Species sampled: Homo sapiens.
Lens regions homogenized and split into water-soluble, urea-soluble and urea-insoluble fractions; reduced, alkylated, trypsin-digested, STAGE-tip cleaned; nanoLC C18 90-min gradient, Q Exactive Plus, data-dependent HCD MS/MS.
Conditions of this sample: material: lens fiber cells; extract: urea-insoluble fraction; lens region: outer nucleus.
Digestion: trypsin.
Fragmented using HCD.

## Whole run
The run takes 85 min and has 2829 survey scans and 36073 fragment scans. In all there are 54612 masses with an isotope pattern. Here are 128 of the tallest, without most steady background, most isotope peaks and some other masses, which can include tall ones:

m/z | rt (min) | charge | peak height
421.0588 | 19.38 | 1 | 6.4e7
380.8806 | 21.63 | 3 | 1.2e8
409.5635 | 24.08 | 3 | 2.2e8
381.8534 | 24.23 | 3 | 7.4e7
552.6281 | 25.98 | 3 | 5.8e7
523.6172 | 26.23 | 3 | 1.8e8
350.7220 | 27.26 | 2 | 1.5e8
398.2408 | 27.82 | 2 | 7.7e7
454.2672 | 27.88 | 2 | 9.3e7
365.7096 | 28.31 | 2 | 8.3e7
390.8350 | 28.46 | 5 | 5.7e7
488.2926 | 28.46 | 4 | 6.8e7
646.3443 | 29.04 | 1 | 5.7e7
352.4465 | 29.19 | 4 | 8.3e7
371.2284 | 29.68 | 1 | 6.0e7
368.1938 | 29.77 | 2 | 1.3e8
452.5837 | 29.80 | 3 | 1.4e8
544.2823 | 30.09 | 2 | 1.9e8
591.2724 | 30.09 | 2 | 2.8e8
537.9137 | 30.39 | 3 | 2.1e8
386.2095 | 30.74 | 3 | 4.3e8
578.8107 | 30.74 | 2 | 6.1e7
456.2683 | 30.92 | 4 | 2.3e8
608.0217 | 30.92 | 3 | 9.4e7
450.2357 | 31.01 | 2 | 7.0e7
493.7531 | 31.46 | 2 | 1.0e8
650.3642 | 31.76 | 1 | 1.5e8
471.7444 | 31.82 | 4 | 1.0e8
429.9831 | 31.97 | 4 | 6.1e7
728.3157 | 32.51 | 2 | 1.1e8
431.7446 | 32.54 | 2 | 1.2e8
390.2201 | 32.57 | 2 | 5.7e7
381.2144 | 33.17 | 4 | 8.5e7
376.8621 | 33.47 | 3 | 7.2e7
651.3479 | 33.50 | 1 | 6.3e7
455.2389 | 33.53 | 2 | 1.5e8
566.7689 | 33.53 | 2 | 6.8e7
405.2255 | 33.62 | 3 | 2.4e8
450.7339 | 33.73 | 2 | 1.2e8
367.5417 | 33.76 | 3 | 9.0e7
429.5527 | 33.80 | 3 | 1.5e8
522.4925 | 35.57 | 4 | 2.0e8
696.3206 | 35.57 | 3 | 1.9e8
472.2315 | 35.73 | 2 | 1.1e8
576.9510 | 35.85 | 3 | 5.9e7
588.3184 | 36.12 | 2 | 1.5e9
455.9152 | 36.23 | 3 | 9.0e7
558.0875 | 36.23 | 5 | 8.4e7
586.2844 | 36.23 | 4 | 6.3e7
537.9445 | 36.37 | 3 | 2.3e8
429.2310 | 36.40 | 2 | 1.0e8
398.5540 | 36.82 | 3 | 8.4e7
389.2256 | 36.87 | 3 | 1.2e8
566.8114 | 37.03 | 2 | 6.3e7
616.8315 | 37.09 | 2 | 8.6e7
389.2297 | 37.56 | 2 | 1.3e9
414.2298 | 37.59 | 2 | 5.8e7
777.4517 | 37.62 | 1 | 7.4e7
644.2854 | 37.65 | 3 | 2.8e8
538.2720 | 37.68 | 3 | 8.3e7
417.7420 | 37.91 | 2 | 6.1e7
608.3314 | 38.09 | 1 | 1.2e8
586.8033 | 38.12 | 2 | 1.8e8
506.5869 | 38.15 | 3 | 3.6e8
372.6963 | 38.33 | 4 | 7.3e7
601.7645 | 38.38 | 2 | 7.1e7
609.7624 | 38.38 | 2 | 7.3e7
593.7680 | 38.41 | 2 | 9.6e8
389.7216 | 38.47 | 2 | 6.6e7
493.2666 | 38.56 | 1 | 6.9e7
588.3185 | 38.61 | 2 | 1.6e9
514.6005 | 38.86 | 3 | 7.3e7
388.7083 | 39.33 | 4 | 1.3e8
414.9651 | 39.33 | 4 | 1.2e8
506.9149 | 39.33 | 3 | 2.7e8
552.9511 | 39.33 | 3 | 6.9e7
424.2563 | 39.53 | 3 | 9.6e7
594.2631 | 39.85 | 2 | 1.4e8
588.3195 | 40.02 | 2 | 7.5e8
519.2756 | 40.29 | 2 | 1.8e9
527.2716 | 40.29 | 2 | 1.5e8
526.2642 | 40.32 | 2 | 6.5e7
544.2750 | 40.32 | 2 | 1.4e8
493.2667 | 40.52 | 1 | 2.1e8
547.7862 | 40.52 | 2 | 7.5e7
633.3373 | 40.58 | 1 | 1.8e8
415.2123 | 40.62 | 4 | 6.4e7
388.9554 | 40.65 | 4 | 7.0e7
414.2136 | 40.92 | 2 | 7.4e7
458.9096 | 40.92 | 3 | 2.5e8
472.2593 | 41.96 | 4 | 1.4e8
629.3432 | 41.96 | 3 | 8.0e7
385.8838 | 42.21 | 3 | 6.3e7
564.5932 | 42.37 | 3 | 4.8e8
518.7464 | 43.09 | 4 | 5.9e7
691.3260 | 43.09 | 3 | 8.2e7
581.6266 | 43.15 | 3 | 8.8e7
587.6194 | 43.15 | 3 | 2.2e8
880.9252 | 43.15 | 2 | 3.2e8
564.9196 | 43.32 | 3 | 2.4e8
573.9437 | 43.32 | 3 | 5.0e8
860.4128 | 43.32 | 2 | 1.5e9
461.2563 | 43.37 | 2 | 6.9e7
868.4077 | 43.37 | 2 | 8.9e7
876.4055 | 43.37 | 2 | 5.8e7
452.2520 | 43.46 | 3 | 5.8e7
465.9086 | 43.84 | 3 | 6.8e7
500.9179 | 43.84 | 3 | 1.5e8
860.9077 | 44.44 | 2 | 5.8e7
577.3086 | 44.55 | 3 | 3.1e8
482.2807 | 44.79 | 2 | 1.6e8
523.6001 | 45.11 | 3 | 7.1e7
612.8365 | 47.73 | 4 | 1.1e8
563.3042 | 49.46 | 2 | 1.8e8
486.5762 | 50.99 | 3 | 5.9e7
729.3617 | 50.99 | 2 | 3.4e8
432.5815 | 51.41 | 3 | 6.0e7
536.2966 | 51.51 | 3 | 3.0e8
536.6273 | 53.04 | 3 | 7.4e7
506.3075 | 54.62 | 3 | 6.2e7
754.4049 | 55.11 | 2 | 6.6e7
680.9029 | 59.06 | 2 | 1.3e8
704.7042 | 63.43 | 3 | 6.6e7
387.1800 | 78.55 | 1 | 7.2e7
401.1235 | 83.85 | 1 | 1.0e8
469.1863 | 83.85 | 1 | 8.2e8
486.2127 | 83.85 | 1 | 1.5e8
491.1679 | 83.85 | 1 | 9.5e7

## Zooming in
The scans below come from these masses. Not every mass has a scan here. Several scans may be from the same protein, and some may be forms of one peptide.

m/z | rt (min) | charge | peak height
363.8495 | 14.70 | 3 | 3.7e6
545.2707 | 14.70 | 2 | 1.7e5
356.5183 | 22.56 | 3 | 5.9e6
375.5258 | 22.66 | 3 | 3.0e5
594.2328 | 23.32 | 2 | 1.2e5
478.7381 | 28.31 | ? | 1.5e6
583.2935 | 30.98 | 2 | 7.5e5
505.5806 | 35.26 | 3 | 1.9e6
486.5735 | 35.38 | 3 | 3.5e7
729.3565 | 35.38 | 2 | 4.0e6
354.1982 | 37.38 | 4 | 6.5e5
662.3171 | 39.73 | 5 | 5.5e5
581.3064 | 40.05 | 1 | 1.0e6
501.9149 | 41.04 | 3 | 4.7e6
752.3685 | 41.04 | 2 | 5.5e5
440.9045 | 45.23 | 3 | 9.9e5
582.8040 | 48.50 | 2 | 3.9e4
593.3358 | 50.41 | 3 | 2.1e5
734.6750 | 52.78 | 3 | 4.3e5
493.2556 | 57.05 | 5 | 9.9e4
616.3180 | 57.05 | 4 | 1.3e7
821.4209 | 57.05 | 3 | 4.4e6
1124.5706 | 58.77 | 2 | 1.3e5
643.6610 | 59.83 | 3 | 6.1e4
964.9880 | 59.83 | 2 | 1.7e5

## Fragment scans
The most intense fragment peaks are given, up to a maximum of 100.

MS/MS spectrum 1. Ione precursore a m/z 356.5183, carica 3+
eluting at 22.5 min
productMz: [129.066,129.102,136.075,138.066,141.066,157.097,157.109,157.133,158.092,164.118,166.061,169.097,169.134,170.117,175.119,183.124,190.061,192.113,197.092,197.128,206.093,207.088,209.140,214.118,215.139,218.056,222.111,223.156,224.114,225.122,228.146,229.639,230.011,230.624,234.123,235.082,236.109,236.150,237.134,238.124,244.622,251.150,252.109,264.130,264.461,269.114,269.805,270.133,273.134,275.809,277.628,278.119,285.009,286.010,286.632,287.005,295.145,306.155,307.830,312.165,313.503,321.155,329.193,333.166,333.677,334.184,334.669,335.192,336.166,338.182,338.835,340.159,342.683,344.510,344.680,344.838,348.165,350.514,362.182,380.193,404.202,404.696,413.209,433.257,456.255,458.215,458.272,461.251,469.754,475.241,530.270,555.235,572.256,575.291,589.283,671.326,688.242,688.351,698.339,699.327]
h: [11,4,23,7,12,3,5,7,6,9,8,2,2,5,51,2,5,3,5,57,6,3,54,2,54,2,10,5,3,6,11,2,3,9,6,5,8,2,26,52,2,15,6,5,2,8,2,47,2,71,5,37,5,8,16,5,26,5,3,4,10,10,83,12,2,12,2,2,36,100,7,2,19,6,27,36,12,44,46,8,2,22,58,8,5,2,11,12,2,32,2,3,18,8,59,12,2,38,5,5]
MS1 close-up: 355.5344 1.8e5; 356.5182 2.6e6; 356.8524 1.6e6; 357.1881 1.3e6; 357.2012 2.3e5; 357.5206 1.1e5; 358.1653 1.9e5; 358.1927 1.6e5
Assigned peaks: 136.08 is imm. Y, 157.11 is y1-H2O, 158.09 is y1-NH3, 175.12 is y1, 209.14 is int. HV-CO, 214.12 is int. VN, 215.14 is a2, 223.16 is int. LH-CO, 224.11 is int. NH-CO, 225.12 is b2-H2O, 237.13 is int. HV, 238.12 is y3²⁺, 251.15 is int. LH, 252.11 is int. NH, 275.81 is y6³⁺, 286.63 is y4-NH3²⁺, 295.15 is y4²⁺, 313.50 is y7³⁺, 321.16 is y2-NH3, 336.17 is y5-NH3²⁺, 338.18 is y2, 344.68 is y5²⁺, 350.51 is precursor-H2O³⁺, 362.18 is b3-H2O, 380.19 is b3, 404.70 is y6-NH3²⁺, 413.21 is y6²⁺, 458.22 is y3-NH3, 461.25 is b4-H2O, 469.75 is y7²⁺, 475.24 is y3, 572.26 is y4-NH3, 575.29 is b5-H2O, 589.28 is y4, 671.33 is y5-NH3, 688.35 is y5
Candidate sequences:
1. ELHVNHYR	99%
Source protein: Lactase-like protein (LCTL, Q6UWM7)

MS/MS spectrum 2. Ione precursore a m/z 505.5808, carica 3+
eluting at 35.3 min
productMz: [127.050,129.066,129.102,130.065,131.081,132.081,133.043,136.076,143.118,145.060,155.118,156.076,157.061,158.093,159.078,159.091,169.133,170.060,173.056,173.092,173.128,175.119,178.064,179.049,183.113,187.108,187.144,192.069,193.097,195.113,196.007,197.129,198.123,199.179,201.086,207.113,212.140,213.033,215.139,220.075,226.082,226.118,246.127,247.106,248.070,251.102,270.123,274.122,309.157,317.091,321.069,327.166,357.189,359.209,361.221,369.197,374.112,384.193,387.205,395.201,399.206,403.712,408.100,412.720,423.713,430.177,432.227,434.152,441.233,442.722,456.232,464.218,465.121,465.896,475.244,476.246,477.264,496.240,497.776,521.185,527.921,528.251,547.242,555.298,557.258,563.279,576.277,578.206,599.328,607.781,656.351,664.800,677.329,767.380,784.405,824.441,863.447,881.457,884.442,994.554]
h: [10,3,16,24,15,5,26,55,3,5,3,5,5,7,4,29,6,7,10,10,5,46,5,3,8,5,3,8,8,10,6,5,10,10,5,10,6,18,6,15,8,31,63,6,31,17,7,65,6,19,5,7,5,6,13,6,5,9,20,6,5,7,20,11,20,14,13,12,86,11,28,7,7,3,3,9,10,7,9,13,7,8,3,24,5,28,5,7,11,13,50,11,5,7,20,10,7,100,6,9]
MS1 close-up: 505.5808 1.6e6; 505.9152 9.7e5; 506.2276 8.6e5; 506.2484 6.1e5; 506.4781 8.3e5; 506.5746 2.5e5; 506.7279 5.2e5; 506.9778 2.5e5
Assigned peaks: 133.04 is imm. C(cam), 158.09 is y1-NH3, 175.12 is y1, 220.08 is a2, 248.07 is b2, 309.16 is int. PQT-H2O, 327.17 is int. PQT, 369.20 is y2, 384.19 is y6-NH3²⁺, 387.21 is int. C(cam)LI, 408.10 is b3, 432.23 is y7-H2O²⁺, 434.15 is int. C(cam)C(cam)L, 441.23 is y7²⁺, 456.23 is y3, 497.78 is y8²⁺, 521.19 is b4, 555.30 is y4, 656.35 is y5, 767.38 is y6-NH3, 784.41 is y6, 863.45 is y7-H2O, 881.46 is y7, 994.55 is y8
Candidate sequences:
1. SC(cam)C(cam)LIPQTVSH(cam)R	90%
Source protein: Gamma-crystallin C (CRYGC, P07315)

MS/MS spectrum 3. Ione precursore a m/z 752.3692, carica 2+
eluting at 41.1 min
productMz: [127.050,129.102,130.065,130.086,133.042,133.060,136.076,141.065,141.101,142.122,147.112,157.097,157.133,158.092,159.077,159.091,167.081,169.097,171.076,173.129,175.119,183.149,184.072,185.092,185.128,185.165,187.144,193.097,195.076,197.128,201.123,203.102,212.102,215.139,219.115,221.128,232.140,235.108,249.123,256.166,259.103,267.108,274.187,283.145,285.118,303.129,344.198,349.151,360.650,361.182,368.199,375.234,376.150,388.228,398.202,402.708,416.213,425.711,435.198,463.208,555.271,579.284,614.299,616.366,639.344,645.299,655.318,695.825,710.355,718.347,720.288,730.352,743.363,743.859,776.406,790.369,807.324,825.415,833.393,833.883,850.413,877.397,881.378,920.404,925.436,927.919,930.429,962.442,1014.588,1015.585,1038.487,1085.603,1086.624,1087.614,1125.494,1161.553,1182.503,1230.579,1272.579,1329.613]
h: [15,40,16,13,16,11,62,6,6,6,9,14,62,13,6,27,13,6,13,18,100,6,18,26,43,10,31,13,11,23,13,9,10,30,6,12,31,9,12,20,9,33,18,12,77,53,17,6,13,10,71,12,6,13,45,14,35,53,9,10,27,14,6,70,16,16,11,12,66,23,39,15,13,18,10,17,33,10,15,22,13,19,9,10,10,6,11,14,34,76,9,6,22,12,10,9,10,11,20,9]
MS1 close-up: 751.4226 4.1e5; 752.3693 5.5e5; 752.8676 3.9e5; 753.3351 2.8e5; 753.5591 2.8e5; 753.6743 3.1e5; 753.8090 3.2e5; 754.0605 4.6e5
Assigned peaks: 136.08 is imm. Y, 158.09 is y1-NH3, 175.12 is y1, 187.14 is a2, 197.13 is b2-H2O, 215.14 is b2, 232.14 is y2, 344.20 is b3-H2O, 361.18 is y3, 368.20 is y6²⁺, 425.71 is y7²⁺, 579.28 is y5, 645.30 is y10²⁺, 695.83 is y11²⁺, 743.36 is precursor-H2O²⁺, 743.86 is precursor-NH3²⁺, 833.39 is y7-NH3, 850.41 is y7, 925.44 is b7, 1125.49 is y9-NH3, 1272.58 is b10, 1329.61 is b11
Candidate sequences:
1. ITFYEDRAFQ(deam)GR	99%
Source protein: Gamma-crystallin C (CRYGC, P07315) (or a close relative)

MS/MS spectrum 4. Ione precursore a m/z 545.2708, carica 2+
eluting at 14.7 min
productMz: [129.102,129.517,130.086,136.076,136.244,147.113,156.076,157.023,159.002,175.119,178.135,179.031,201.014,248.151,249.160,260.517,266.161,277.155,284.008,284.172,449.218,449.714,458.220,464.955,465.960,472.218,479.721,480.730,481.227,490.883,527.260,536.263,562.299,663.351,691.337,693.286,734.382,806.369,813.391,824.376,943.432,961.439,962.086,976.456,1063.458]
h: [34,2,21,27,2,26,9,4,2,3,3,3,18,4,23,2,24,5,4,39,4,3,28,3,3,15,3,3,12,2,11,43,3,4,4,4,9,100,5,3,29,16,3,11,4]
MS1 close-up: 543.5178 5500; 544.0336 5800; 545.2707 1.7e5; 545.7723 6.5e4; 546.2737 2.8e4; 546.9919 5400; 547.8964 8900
Assigned peaks: 129.10 is y1-H2O, 130.09 is y1-NH3, 136.08 is imm. Y, 147.11 is y1, 249.16 is a2, 266.16 is y2-H2O, 277.16 is b2, 284.17 is y2, 449.22 is int. YER, 472.22 is b7²⁺, 479.72 is y7-H2O²⁺, 536.26 is precursor-H2O²⁺, 562.30 is b4, 663.35 is a5, 691.34 is b5, 806.37 is b6, 813.39 is y6, 943.43 is b7, 976.46 is y7
Candidate sequences:
1. LYEREDHK	99%
Source protein: Gamma-crystallin C (CRYGC, P07315)

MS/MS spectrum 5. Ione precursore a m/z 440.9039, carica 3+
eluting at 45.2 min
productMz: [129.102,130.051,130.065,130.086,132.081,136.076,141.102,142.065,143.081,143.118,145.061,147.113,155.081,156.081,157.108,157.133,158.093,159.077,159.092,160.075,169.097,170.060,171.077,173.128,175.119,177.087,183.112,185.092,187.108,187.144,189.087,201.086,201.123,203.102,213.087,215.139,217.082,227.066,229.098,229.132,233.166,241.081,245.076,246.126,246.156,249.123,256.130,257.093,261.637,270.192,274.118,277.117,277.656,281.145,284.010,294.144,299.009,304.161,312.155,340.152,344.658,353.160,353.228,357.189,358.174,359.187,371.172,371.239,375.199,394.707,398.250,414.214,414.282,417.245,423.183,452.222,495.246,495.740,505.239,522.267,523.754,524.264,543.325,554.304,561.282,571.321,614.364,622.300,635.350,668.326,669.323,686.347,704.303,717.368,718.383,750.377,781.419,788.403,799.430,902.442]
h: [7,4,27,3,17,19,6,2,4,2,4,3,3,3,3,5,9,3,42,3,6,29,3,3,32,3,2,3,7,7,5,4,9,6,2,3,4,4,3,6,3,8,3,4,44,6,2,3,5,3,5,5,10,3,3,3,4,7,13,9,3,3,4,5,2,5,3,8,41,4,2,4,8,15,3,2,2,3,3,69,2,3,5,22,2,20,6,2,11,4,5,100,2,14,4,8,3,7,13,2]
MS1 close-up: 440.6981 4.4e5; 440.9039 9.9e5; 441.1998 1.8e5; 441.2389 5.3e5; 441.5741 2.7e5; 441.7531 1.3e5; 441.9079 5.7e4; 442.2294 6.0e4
Assigned peaks: 157.11 is y1-H2O, 158.09 is y1-NH3, 175.12 is y1, 187.14 is int. LT-CO, 201.09 is int. AE, 215.14 is int. LT, 217.08 is int. ED-CO, 227.07 is int. ED-H2O, 229.13 is y2-NH3, 245.08 is int. ED, 246.16 is y2, 249.12 is int. FE-CO, 261.64 is y4²⁺, 270.19 is b2, 277.12 is int. FE, 353.23 is b3-H2O, 357.19 is y3-H2O, 358.17 is y3-NH3, 371.24 is b3, 375.20 is y3, 505.24 is y4-NH3, 522.27 is y4, 543.33 is a5, 571.32 is b5, 635.35 is y5, 669.32 is b6-NH3, 686.35 is b6, 750.38 is y6, 781.42 is b7-H2O, 799.43 is b7
Candidate sequences:
1. RLTAEDLFEAR	99%
Source protein: Plectin (PLEC, Q15149)

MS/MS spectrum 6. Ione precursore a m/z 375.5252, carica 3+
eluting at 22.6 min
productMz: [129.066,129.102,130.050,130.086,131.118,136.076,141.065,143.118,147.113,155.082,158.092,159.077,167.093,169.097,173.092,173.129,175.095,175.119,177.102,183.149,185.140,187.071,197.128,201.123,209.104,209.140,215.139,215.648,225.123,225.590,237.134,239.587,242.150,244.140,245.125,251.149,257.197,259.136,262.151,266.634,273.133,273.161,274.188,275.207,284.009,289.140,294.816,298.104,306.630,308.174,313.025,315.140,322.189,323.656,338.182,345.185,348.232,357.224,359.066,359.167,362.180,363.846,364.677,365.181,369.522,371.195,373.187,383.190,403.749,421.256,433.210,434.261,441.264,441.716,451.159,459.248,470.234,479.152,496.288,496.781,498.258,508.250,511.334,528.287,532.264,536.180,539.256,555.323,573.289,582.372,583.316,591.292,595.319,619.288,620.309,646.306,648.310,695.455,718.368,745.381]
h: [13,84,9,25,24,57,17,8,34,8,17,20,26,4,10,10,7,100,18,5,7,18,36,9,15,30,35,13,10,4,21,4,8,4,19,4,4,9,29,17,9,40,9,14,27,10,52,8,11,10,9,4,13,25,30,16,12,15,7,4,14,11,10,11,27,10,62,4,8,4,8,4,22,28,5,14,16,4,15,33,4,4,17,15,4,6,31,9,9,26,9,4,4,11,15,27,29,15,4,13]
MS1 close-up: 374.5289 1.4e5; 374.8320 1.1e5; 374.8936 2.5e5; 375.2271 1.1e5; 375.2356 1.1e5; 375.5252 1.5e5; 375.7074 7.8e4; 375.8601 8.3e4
Against scan 1, this peptide measures about 57.02 Da heavier. Shared peaks include that scan's y1 and y2. Moved by the same mass, divided by the ion's charge: scan 1's y3 to 532.26, y3²⁺ to 266.63, y4 to 646.31, y4²⁺ to 323.66, y5 to 745.38.
Assigned peaks: 136.08 is imm. Y, 158.09 is y1-NH3, 175.12 is y1, 215.14 is a2, 225.12 is b2-H2O, 266.63 is y3²⁺, 294.82 is y6³⁺, 315.14 is y4-NH3²⁺, 323.66 is y4²⁺, 338.18 is y2, 362.18 is b3-H2O, 364.68 is y5-NH3²⁺, 369.52 is precursor-H2O³⁺, 373.19 is y5²⁺, 433.21 is y6-NH3²⁺, 441.72 is y6²⁺, 498.26 is y7²⁺, 532.26 is y3, 646.31 is y4, 745.38 is y5
Candidate sequences:
1. ELHVNH(cam)YR	90%
Source protein: Lactase-like protein (LCTL, Q6UWM7)

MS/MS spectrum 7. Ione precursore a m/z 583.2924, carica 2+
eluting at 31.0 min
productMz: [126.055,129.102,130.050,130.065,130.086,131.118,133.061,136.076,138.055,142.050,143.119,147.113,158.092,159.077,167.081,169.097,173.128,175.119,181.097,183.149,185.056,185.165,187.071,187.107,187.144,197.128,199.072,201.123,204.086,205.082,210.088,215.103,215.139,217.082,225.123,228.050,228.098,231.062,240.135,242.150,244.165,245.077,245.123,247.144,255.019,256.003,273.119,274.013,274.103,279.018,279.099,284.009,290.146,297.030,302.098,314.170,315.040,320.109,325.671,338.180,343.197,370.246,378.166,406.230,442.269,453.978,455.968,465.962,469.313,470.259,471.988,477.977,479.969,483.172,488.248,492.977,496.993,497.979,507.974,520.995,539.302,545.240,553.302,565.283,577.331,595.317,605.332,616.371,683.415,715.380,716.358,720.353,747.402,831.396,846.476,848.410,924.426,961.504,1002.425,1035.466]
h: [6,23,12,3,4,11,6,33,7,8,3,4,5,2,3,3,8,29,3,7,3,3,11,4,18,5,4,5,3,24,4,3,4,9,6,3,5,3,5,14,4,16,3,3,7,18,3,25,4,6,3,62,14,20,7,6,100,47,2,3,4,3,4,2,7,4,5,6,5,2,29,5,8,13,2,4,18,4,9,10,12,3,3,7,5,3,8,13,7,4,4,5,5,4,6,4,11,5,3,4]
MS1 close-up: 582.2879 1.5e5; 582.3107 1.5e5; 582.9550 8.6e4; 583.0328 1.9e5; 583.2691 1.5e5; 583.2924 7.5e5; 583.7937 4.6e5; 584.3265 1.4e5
Assigned peaks: 136.08 is imm. Y, 187.07 is y2-H2O, 205.08 is y2, 225.12 is b2-NH3, 242.15 is b2, 302.10 is y3-H2O, 314.17 is int. VDV, 320.11 is y3, 343.20 is int. KVD, 370.25 is b3, 378.17 is int. DVY, 442.27 is int. KVDV, 469.31 is b4, 483.17 is y4, 683.42 is b6, 846.48 is b7, 924.43 is y8, 961.50 is b8, 1035.47 is y9-NH3
Candidate sequences:
1. IQKVDVYDEG	99%
Source protein: Limbic system-associated membrane protein (LSAMP, Q13449)

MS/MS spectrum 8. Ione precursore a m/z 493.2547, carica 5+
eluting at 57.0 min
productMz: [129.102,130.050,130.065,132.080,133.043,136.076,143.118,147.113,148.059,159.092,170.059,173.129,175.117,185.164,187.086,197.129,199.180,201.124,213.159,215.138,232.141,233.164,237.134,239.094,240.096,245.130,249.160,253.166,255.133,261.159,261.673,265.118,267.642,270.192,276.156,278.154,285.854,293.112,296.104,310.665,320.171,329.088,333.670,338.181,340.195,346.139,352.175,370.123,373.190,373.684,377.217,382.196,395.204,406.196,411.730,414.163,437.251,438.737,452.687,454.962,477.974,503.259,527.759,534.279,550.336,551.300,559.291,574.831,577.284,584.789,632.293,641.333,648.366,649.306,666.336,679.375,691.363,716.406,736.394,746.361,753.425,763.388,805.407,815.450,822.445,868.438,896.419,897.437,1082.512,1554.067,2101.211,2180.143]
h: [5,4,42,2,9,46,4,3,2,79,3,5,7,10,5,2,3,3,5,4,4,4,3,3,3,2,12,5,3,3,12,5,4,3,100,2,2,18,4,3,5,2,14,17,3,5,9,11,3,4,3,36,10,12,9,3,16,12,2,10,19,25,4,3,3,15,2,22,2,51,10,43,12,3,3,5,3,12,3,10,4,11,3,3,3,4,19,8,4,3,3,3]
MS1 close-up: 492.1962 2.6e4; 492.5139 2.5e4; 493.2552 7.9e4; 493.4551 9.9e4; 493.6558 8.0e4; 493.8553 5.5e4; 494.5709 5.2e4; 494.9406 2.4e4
Assigned peaks: 133.04 is imm. C(cam), 136.08 is imm. Y, 159.09 is imm. W, 173.13 is a2, 175.12 is y1, 185.16 is int. VL-CO, 201.12 is b2, 213.16 is int. VL, 232.14 is y2, 237.13 is int. HV, 255.13 is y6³⁺, 265.12 is int. YE-CO, 267.64 is y4-NH3²⁺, 276.16 is y4²⁺, 293.11 is int. YE, 320.17 is b3-H2O, 333.67 is y5²⁺, 338.18 is b3, 340.20 is b6²⁺, 373.68 is y6-NH3²⁺, 382.20 is y6²⁺, 406.20 is int. LYE, 437.25 is b4, 438.74 is y7²⁺, 503.26 is y8²⁺, 534.28 is y4-NH3, 550.34 is b5, 551.30 is y4, 584.79 is y9²⁺, 641.33 is y10²⁺, 649.31 is y5-NH3, 666.34 is y5, 679.38 is b6, 736.39 is b7, 746.36 is y6-NH3, 763.39 is y6, 868.44 is a8, 896.42 is b8, 1082.51 is b9
Candidate sequences:
1. SLHVLEGC(cam)WVLYELPN(deam)YRGR	99%
Source protein: Gamma-crystallin C (CRYGC, P07315)

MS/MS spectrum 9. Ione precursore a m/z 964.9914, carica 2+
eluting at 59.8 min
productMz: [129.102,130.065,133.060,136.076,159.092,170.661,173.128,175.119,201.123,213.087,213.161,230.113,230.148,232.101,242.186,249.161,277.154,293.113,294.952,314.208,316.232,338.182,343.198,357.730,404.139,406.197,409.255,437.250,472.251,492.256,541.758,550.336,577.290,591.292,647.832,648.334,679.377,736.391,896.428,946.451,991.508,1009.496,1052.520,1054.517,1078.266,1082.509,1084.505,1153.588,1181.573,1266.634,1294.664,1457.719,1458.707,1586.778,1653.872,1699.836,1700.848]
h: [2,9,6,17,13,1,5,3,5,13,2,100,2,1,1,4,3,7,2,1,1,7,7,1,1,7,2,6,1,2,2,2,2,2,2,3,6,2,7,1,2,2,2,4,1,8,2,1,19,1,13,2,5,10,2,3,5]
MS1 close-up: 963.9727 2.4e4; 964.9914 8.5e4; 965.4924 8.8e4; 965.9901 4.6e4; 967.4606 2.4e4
Against scan 8, this peptide measures about 533.27 Da lighter. The peaks in common include scan 8's b2, b3, b4, b5, b6, b7, b8 and b9. Moved by the same mass: scan 8's y6 to 230.11 (y2 here).
Assigned peaks: 133.06 is y1, 136.08 is imm. Y, 159.09 is imm. W, 173.13 is a2, 201.12 is b2, 213.09 is y2-NH3, 213.16 is int. VL, 230.11 is y2, 249.16 is int. LY-CO, 277.15 is int. LY, 293.11 is int. YE, 338.18 is b3, 343.20 is y3, 404.14 is int. GC(cam)W, 406.20 is int. LYE, 409.26 is a4, 437.25 is b4, 541.76 is b9²⁺, 550.34 is b5, 591.29 is b10²⁺, 647.83 is b11²⁺, 648.33 is b11²⁺ isotope, 679.38 is b6, 736.39 is b7, 896.43 is b8, 1054.52 is a9, 1082.51 is b9, 1153.59 is a10, 1181.57 is b10, 1294.66 is b11, 1457.72 is b12, 1586.78 is b13, 1699.84 is b14
Candidate sequences:
1. SLHVLEGC(cam)WVLYELPN	99%
Source protein: Gamma-crystallin C (CRYGC, P07315)

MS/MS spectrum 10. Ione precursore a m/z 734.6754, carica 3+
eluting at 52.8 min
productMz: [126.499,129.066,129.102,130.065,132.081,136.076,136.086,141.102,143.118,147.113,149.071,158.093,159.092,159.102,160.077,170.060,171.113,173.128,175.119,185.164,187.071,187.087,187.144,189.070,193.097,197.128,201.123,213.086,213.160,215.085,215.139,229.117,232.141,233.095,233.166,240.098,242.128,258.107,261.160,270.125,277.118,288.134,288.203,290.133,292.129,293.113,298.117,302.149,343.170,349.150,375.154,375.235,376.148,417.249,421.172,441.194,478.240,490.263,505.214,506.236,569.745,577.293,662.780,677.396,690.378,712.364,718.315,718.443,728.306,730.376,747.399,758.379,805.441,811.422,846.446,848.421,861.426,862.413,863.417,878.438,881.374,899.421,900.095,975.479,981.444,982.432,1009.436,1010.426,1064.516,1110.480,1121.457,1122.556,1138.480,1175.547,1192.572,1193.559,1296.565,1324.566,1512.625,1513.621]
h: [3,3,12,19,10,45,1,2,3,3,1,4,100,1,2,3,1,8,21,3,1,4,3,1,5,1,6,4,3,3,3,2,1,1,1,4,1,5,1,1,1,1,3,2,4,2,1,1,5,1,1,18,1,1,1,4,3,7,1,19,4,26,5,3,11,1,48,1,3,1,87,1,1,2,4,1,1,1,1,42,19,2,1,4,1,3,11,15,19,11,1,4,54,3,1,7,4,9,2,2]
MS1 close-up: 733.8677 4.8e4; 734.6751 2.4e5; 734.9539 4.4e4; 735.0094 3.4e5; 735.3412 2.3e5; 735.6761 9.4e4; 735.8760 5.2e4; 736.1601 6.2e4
Assigned peaks: 136.08 is imm. Y, 143.12 is int. GL-CO, 158.09 is y1-NH3, 159.09 is imm. W, 171.11 is int. GL, 173.13 is int. LS-CO, 175.12 is y1, 187.07 is int. GE, 189.07 is int. MG, 201.12 is int. LS, 213.09 is int. PD, 258.11 is int. QQ(deam), 288.20 is y2, 292.13 is int. YQ, 293.11 is int. EY, 302.15 is b5²⁺, 343.17 is b3, 375.24 is y3, 376.15 is int. YPD, 421.17 is int. YQQ(deam), 441.19 is b7²⁺, 478.24 is a4, 490.26 is y4, 506.24 is b4, 569.75 is b9²⁺, 577.29 is y5, 662.78 is b10²⁺, 690.38 is y6, 718.32 is b6, 728.31 is b11²⁺, 730.38 is y7-NH3, 747.40 is y7, 878.44 is y8, 881.37 is b7, 981.44 is a8, 1009.44 is b8, 1064.52 is y9, 1110.48 is a9, 1121.46 is b9-NH3, 1138.48 is b9, 1175.55 is y10-H2O, 1193.56 is y10, 1296.57 is a10, 1324.57 is b10, 1512.63 is b12, 1513.62 is b12 isotope
Candidate sequences:
1. RGEYPDYQQ(deam)WMGLSDSIR	90%
2. RGEYPDYQ(deam)QWMGLSDSIR	5%
Source protein: Gamma-crystallin C (CRYGC, P07315) (or a close relative)

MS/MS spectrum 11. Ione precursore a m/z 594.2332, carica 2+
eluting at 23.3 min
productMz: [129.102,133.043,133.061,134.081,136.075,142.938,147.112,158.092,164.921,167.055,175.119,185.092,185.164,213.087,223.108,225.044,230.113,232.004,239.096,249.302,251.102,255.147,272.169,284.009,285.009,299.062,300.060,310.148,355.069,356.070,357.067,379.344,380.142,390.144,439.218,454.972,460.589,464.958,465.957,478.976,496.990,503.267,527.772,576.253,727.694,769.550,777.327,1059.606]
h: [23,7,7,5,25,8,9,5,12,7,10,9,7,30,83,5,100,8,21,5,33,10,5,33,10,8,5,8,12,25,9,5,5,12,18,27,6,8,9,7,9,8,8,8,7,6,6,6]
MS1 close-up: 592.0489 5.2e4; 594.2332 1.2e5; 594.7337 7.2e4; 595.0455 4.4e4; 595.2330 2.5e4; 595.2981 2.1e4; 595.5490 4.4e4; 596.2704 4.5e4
Assigned peaks: 133.04 is imm. C(cam), 133.06 is y1, 136.08 is imm. Y, 213.09 is y2-NH3, 223.11 is a2, 230.11 is y2, 251.10 is b2, 380.14 is b3, 390.14 is y3
Candidate sequences:
1. SYETTTDC(cam)PN	99%
Source protein: Gamma-crystallin C (CRYGC, P07315)

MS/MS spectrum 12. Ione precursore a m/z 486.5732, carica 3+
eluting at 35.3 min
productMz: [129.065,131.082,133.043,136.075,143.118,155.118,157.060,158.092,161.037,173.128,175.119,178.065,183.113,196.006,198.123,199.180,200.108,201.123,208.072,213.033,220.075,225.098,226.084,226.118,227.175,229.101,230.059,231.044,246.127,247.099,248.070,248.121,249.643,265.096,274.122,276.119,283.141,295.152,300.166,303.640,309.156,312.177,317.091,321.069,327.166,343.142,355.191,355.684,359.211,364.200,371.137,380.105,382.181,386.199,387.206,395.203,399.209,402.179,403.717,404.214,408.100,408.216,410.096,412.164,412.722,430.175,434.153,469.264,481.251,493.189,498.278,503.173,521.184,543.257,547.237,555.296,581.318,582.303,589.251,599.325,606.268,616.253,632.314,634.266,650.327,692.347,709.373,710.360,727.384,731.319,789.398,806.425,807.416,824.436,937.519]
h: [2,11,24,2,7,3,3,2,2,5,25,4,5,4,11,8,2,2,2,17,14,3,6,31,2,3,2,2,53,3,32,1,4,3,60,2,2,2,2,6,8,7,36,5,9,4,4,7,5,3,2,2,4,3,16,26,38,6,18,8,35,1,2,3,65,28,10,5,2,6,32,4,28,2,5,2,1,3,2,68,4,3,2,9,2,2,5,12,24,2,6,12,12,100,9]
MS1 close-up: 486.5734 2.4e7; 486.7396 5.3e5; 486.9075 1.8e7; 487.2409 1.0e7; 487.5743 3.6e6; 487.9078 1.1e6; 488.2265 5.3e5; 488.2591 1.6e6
Compared with scan 2, the neutral mass is about 57.02 Da lighter. Shared peaks include that scan's b2, b3, b4 and y1. Moved by the same mass: scan 2's y2 to 312.18, y3 to 399.21, y4 to 498.28, y5 to 599.33, y6 to 727.38.
Assigned peaks: 133.04 is imm. C(cam), 158.09 is y1-NH3, 173.13 is int. TV-CO, 175.12 is y1, 183.11 is int. TV-H2O, 198.12 is int. PQ-CO, 199.18 is int. LI-CO, 200.11 is y3²⁺, 201.12 is int. TV, 220.08 is a2, 225.10 is int. SH, 226.12 is int. PQ, 227.18 is int. LI, 230.06 is b2-H2O, 246.13 is int. C(cam)L-CO, 248.07 is b2, 249.64 is y4²⁺, 274.12 is int. C(cam)L, 295.15 is y2-NH3, 300.17 is y5²⁺, 309.16 is int. PQT-H2O, 312.18 is y2, 321.07 is int. C(cam)C(cam), 327.17 is int. PQT, 355.19 is y6-H2O²⁺, 355.68 is y6-NH3²⁺, 364.20 is y6²⁺, 380.11 is a3, 382.18 is y3-NH3, 387.21 is int. C(cam)LI, 399.21 is y3, 403.72 is y7-H2O²⁺, 404.21 is y10³⁺, 408.10 is b3, 412.72 is y7²⁺, 434.15 is int. C(cam)C(cam)L, 469.26 is y8²⁺, 481.25 is y4-NH3, 493.19 is a4, 498.28 is y4, 503.17 is b4-H2O, 521.18 is b4, 547.24 is int. C(cam)C(cam)LI, 581.32 is y5-H2O, 582.30 is y5-NH3, 599.33 is y5, 616.25 is b5-H2O, 634.27 is b5, 650.33 is int. PQTVSH, 709.37 is y6-H2O, 710.36 is y6-NH3, 727.38 is y6, 731.32 is b6, 806.43 is y7-H2O, 807.42 is y7-NH3, 824.44 is y7, 937.52 is y8
Candidate sequences:
1. SC(cam)C(cam)LIPQTVSHR	99%
Source protein: Gamma-crystallin C (CRYGC, P07315)

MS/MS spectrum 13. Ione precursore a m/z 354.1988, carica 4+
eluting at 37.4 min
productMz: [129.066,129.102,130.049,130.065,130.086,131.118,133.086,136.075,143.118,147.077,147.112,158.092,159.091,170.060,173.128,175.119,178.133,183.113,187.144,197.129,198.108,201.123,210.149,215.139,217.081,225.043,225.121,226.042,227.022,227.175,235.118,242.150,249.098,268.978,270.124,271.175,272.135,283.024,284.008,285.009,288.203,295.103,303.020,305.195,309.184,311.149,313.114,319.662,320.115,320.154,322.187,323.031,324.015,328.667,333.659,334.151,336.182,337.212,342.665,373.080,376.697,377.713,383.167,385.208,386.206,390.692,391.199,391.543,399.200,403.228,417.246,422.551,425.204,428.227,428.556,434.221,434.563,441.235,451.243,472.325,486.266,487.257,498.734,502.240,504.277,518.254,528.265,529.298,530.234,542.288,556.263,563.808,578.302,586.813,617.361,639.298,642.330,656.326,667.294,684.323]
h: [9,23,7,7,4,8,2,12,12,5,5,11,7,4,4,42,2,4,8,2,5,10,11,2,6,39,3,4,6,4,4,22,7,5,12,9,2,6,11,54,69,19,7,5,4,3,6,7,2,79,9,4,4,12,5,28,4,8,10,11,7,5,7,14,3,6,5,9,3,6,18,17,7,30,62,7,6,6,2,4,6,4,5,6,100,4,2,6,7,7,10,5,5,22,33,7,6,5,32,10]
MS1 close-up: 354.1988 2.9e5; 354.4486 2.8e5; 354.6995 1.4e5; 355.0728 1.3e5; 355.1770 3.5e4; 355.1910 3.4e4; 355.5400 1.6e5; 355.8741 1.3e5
Assigned peaks: 158.09 is y1-NH3, 175.12 is y1, 225.12 is b2-NH3, 242.15 is b2, 271.18 is y2-NH3, 288.20 is y2, 309.18 is y5²⁺, 377.71 is y6²⁺, 390.69 is b6-NH3²⁺, 391.54 is y9³⁺, 417.25 is y3, 441.24 is int. RFH, 451.24 is y7²⁺, 486.27 is y4-H2O, 504.28 is y4, 529.30 is y8²⁺, 556.26 is int. DRFH, 578.30 is y9-NH3²⁺, 586.81 is y9²⁺, 617.36 is y5, 642.33 is b5-H2O
Candidate sequences:
1. IQDRFHLSEIR	99%
Source protein: Gamma-crystallin C (CRYGC, P07315)

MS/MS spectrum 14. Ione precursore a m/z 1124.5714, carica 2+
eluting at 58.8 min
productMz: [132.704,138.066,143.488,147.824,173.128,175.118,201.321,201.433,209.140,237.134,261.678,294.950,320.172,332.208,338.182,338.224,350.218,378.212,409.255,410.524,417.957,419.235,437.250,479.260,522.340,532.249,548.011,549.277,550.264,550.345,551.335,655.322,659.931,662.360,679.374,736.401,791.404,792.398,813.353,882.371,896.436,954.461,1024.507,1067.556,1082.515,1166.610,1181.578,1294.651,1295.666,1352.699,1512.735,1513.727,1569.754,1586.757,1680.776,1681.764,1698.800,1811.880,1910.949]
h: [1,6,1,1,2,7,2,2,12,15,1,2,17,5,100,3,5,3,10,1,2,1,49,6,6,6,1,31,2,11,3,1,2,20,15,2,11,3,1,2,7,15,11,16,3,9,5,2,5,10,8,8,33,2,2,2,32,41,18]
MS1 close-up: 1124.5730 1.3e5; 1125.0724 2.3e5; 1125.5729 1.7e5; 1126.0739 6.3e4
Compared with scan 9, the neutral mass is about 319.16 Da heavier. Shared peaks include that scan's b5, b6, b7, b8, b9, b10, b11 and b13. Shifted by that mass: that scan's y2 to 549.28 (y4 here), y3 to 662.36 (y5 here).
Assigned peaks: 173.13 is a2, 175.12 is y1, 209.14 is int. HV-CO, 237.13 is int. HV, 320.17 is b3-H2O, 338.18 is b3, 350.22 is int. LHV, 409.26 is a4, 419.24 is b4-H2O, 437.25 is b4, 479.26 is int. HVLE, 522.34 is a5, 532.25 is y4-NH3, 549.28 is y4, 550.35 is b5, 662.36 is y5, 679.37 is b6, 736.40 is b7, 791.40 is y6, 896.44 is b8, 954.46 is y7, 1024.51 is y16²⁺, 1067.56 is y8, 1082.52 is b9, 1166.61 is y9, 1181.58 is b10, 1294.65 is b11, 1352.70 is y10, 1512.74 is y11, 1513.73 is y11 isotope, 1569.75 is y12, 1586.76 is b13, 1680.78 is y13-H2O, 1681.76 is y13-NH3, 1698.80 is y13, 1811.88 is y14, 1910.95 is b16
Candidate sequences:
1. SLHVLEGC(cam)WVLYELPNYR	99%
Source protein: Gamma-crystallin C (CRYGC, P07315)

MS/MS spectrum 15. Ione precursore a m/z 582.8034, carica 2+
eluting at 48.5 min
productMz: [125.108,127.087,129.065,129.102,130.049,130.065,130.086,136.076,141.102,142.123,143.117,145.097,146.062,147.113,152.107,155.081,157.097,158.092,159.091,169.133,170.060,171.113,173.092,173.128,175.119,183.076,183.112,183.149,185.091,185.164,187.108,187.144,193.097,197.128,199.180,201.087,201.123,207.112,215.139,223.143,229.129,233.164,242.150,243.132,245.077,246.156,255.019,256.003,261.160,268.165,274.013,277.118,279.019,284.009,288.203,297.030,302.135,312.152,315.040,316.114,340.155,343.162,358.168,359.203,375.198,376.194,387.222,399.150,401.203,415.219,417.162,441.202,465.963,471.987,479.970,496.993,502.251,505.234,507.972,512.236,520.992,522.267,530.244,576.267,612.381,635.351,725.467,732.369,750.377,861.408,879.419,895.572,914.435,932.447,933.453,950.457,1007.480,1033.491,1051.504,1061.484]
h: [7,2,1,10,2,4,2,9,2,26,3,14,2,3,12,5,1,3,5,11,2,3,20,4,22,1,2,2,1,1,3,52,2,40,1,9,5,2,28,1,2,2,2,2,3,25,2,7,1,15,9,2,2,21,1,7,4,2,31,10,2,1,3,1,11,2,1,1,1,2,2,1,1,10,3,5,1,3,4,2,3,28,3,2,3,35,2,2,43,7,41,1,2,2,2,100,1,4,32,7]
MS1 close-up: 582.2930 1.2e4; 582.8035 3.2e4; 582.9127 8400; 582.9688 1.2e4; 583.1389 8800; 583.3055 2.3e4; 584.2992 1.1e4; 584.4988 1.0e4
Relative to scan 5, the neutral mass is about 156.10 Da lighter. The peaks in common include scan 5's y1, y2, y3, y4, y5 and y6. Shifted by that mass: scan 5's b3 to 215.14 (b2 here), b5 to 415.22 (b4 here), b6 to 530.24 (b5 here).
Assigned peaks: 145.10 is int. TA-CO, 155.08 is int. TA-H2O, 158.09 is y1-NH3, 173.09 is int. TA, 175.12 is y1, 183.08 is int. AE-H2O, 187.14 is a2, 197.13 is b2-H2O, 201.09 is int. AE, 215.14 is b2, 229.13 is y2-NH3, 233.16 is int. LF-CO, 245.08 is int. ED, 246.16 is y2, 261.16 is int. LF, 268.17 is b3-H2O, 277.12 is int. FE, 302.14 is int. TAE, 316.11 is int. AED, 358.17 is y3-NH3, 375.20 is y3, 387.22 is a4, 415.22 is b4, 417.16 is int. TAED, 502.25 is a5, 512.24 is b5-H2O, 522.27 is y4, 530.24 is b5, 635.35 is y5, 732.37 is y6-H2O, 750.38 is y6, 861.41 is y7-H2O, 879.42 is y7, 932.45 is y8-H2O, 933.45 is y8-H2O isotope, 950.46 is y8, 1033.49 is y9-H2O, 1051.50 is y9
Candidate sequences:
1. LTAEDLFEAR	99%
Source protein: Plectin (PLEC, Q15149)

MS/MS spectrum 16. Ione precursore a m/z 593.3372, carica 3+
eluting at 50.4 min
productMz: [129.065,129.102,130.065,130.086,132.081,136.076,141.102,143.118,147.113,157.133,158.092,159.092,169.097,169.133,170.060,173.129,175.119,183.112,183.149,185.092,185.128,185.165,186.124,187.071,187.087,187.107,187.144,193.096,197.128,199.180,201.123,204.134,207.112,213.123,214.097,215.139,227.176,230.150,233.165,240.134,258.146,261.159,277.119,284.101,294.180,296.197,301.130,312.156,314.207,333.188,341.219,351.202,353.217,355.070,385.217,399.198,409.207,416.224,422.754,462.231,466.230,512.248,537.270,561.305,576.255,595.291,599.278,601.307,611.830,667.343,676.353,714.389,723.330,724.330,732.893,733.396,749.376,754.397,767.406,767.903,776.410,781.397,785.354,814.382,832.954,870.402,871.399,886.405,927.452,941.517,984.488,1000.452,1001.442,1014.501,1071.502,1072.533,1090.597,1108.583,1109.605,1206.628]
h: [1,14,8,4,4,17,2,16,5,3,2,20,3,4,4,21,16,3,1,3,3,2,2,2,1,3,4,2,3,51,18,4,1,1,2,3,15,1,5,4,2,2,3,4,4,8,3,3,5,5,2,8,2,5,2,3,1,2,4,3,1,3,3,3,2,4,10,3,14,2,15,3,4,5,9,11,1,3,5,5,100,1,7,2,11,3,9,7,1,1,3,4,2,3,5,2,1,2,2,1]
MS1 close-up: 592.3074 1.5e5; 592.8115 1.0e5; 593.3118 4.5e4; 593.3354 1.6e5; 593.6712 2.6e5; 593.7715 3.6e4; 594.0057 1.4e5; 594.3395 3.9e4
Assigned peaks: 136.08 is imm. Y, 158.09 is y1-NH3, 173.13 is int. IS-CO, 175.12 is y1, 183.11 is int. IS-H2O, 187.07 is int. EG, 199.18 is a2, 201.12 is int. IS, 227.18 is b2, 296.20 is b3-H2O, 314.21 is b3, 333.19 is y3, 341.22 is int. NLL, 422.75 is y7²⁺, 462.23 is y4, 561.31 is y9²⁺, 601.31 is y5-NH3, 611.83 is y10²⁺, 667.34 is y11-H2O²⁺, 676.35 is y11²⁺, 714.39 is y6-NH3, 732.89 is y12²⁺, 733.40 is y12²⁺ isotope, 767.41 is y13-H2O²⁺, 767.90 is y13-NH3²⁺, 776.41 is y13²⁺, 832.95 is y14²⁺, 941.52 is y8-NH3
Candidate sequences:
1. IISLETYNLLREGTR	99%
Source protein: Plectin (PLEC, Q15149)

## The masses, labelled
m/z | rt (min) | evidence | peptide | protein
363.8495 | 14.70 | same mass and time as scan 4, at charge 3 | LYEREDHK | CRYGC
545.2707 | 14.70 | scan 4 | LYEREDHK | CRYGC
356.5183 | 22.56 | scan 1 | ELHVNHYR | LCTL
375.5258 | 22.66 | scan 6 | ELHVNH(cam)YR | LCTL
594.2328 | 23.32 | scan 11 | SYETTTDC(cam)PN | CRYGC
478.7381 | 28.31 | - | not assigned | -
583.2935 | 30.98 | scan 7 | IQKVDVYDEG | LSAMP
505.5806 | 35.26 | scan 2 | SC(cam)C(cam)LIPQTVSH(cam)R | CRYGC
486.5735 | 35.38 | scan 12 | SC(cam)C(cam)LIPQTVSHR | CRYGC
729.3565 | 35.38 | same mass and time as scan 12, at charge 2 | SC(cam)C(cam)LIPQTVSHR | CRYGC
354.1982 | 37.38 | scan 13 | IQDRFHLSEIR | CRYGC
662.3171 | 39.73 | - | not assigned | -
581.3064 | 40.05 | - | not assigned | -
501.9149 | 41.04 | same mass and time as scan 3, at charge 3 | ITFYEDRAFQ(deam)GR | CRYGC (or a close relative)
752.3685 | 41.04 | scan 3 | ITFYEDRAFQ(deam)GR | CRYGC (or a close relative)
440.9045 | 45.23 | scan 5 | RLTAEDLFEAR | PLEC
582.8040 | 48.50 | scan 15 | LTAEDLFEAR | PLEC
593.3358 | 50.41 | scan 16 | IISLETYNLLREGTR | PLEC
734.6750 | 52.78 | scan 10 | RGEYPDYQQ(deam)WMGLSDSIR (site uncertain) | CRYGC (or a close relative)
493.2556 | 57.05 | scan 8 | SLHVLEGC(cam)WVLYELPN(deam)YRGR | CRYGC
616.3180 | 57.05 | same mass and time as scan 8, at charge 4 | SLHVLEGC(cam)WVLYELPN(deam)YRGR | CRYGC
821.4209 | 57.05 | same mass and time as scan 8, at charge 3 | SLHVLEGC(cam)WVLYELPN(deam)YRGR | CRYGC
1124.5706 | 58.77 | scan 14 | SLHVLEGC(cam)WVLYELPNYR | CRYGC
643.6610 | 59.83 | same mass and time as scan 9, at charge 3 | SLHVLEGC(cam)WVLYELPN | CRYGC
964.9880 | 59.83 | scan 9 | SLHVLEGC(cam)WVLYELPN | CRYGC

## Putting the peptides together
- Scans 2, 3, 4, 8, 9, 10, 11, 12, 13 and 14: 9 peptides of Gamma-crystallin C (CRYGC, P07315). These scans cover residues 4-25, 60-89, 92-99 and 112-142 of its 174 residues. 2 of the peptides could also come from a close relative.
- Scans 5, 15 and 16: 3 peptides of Plectin (PLEC, Q15149). These scans cover residues 3783-3808 of its 4684 residues.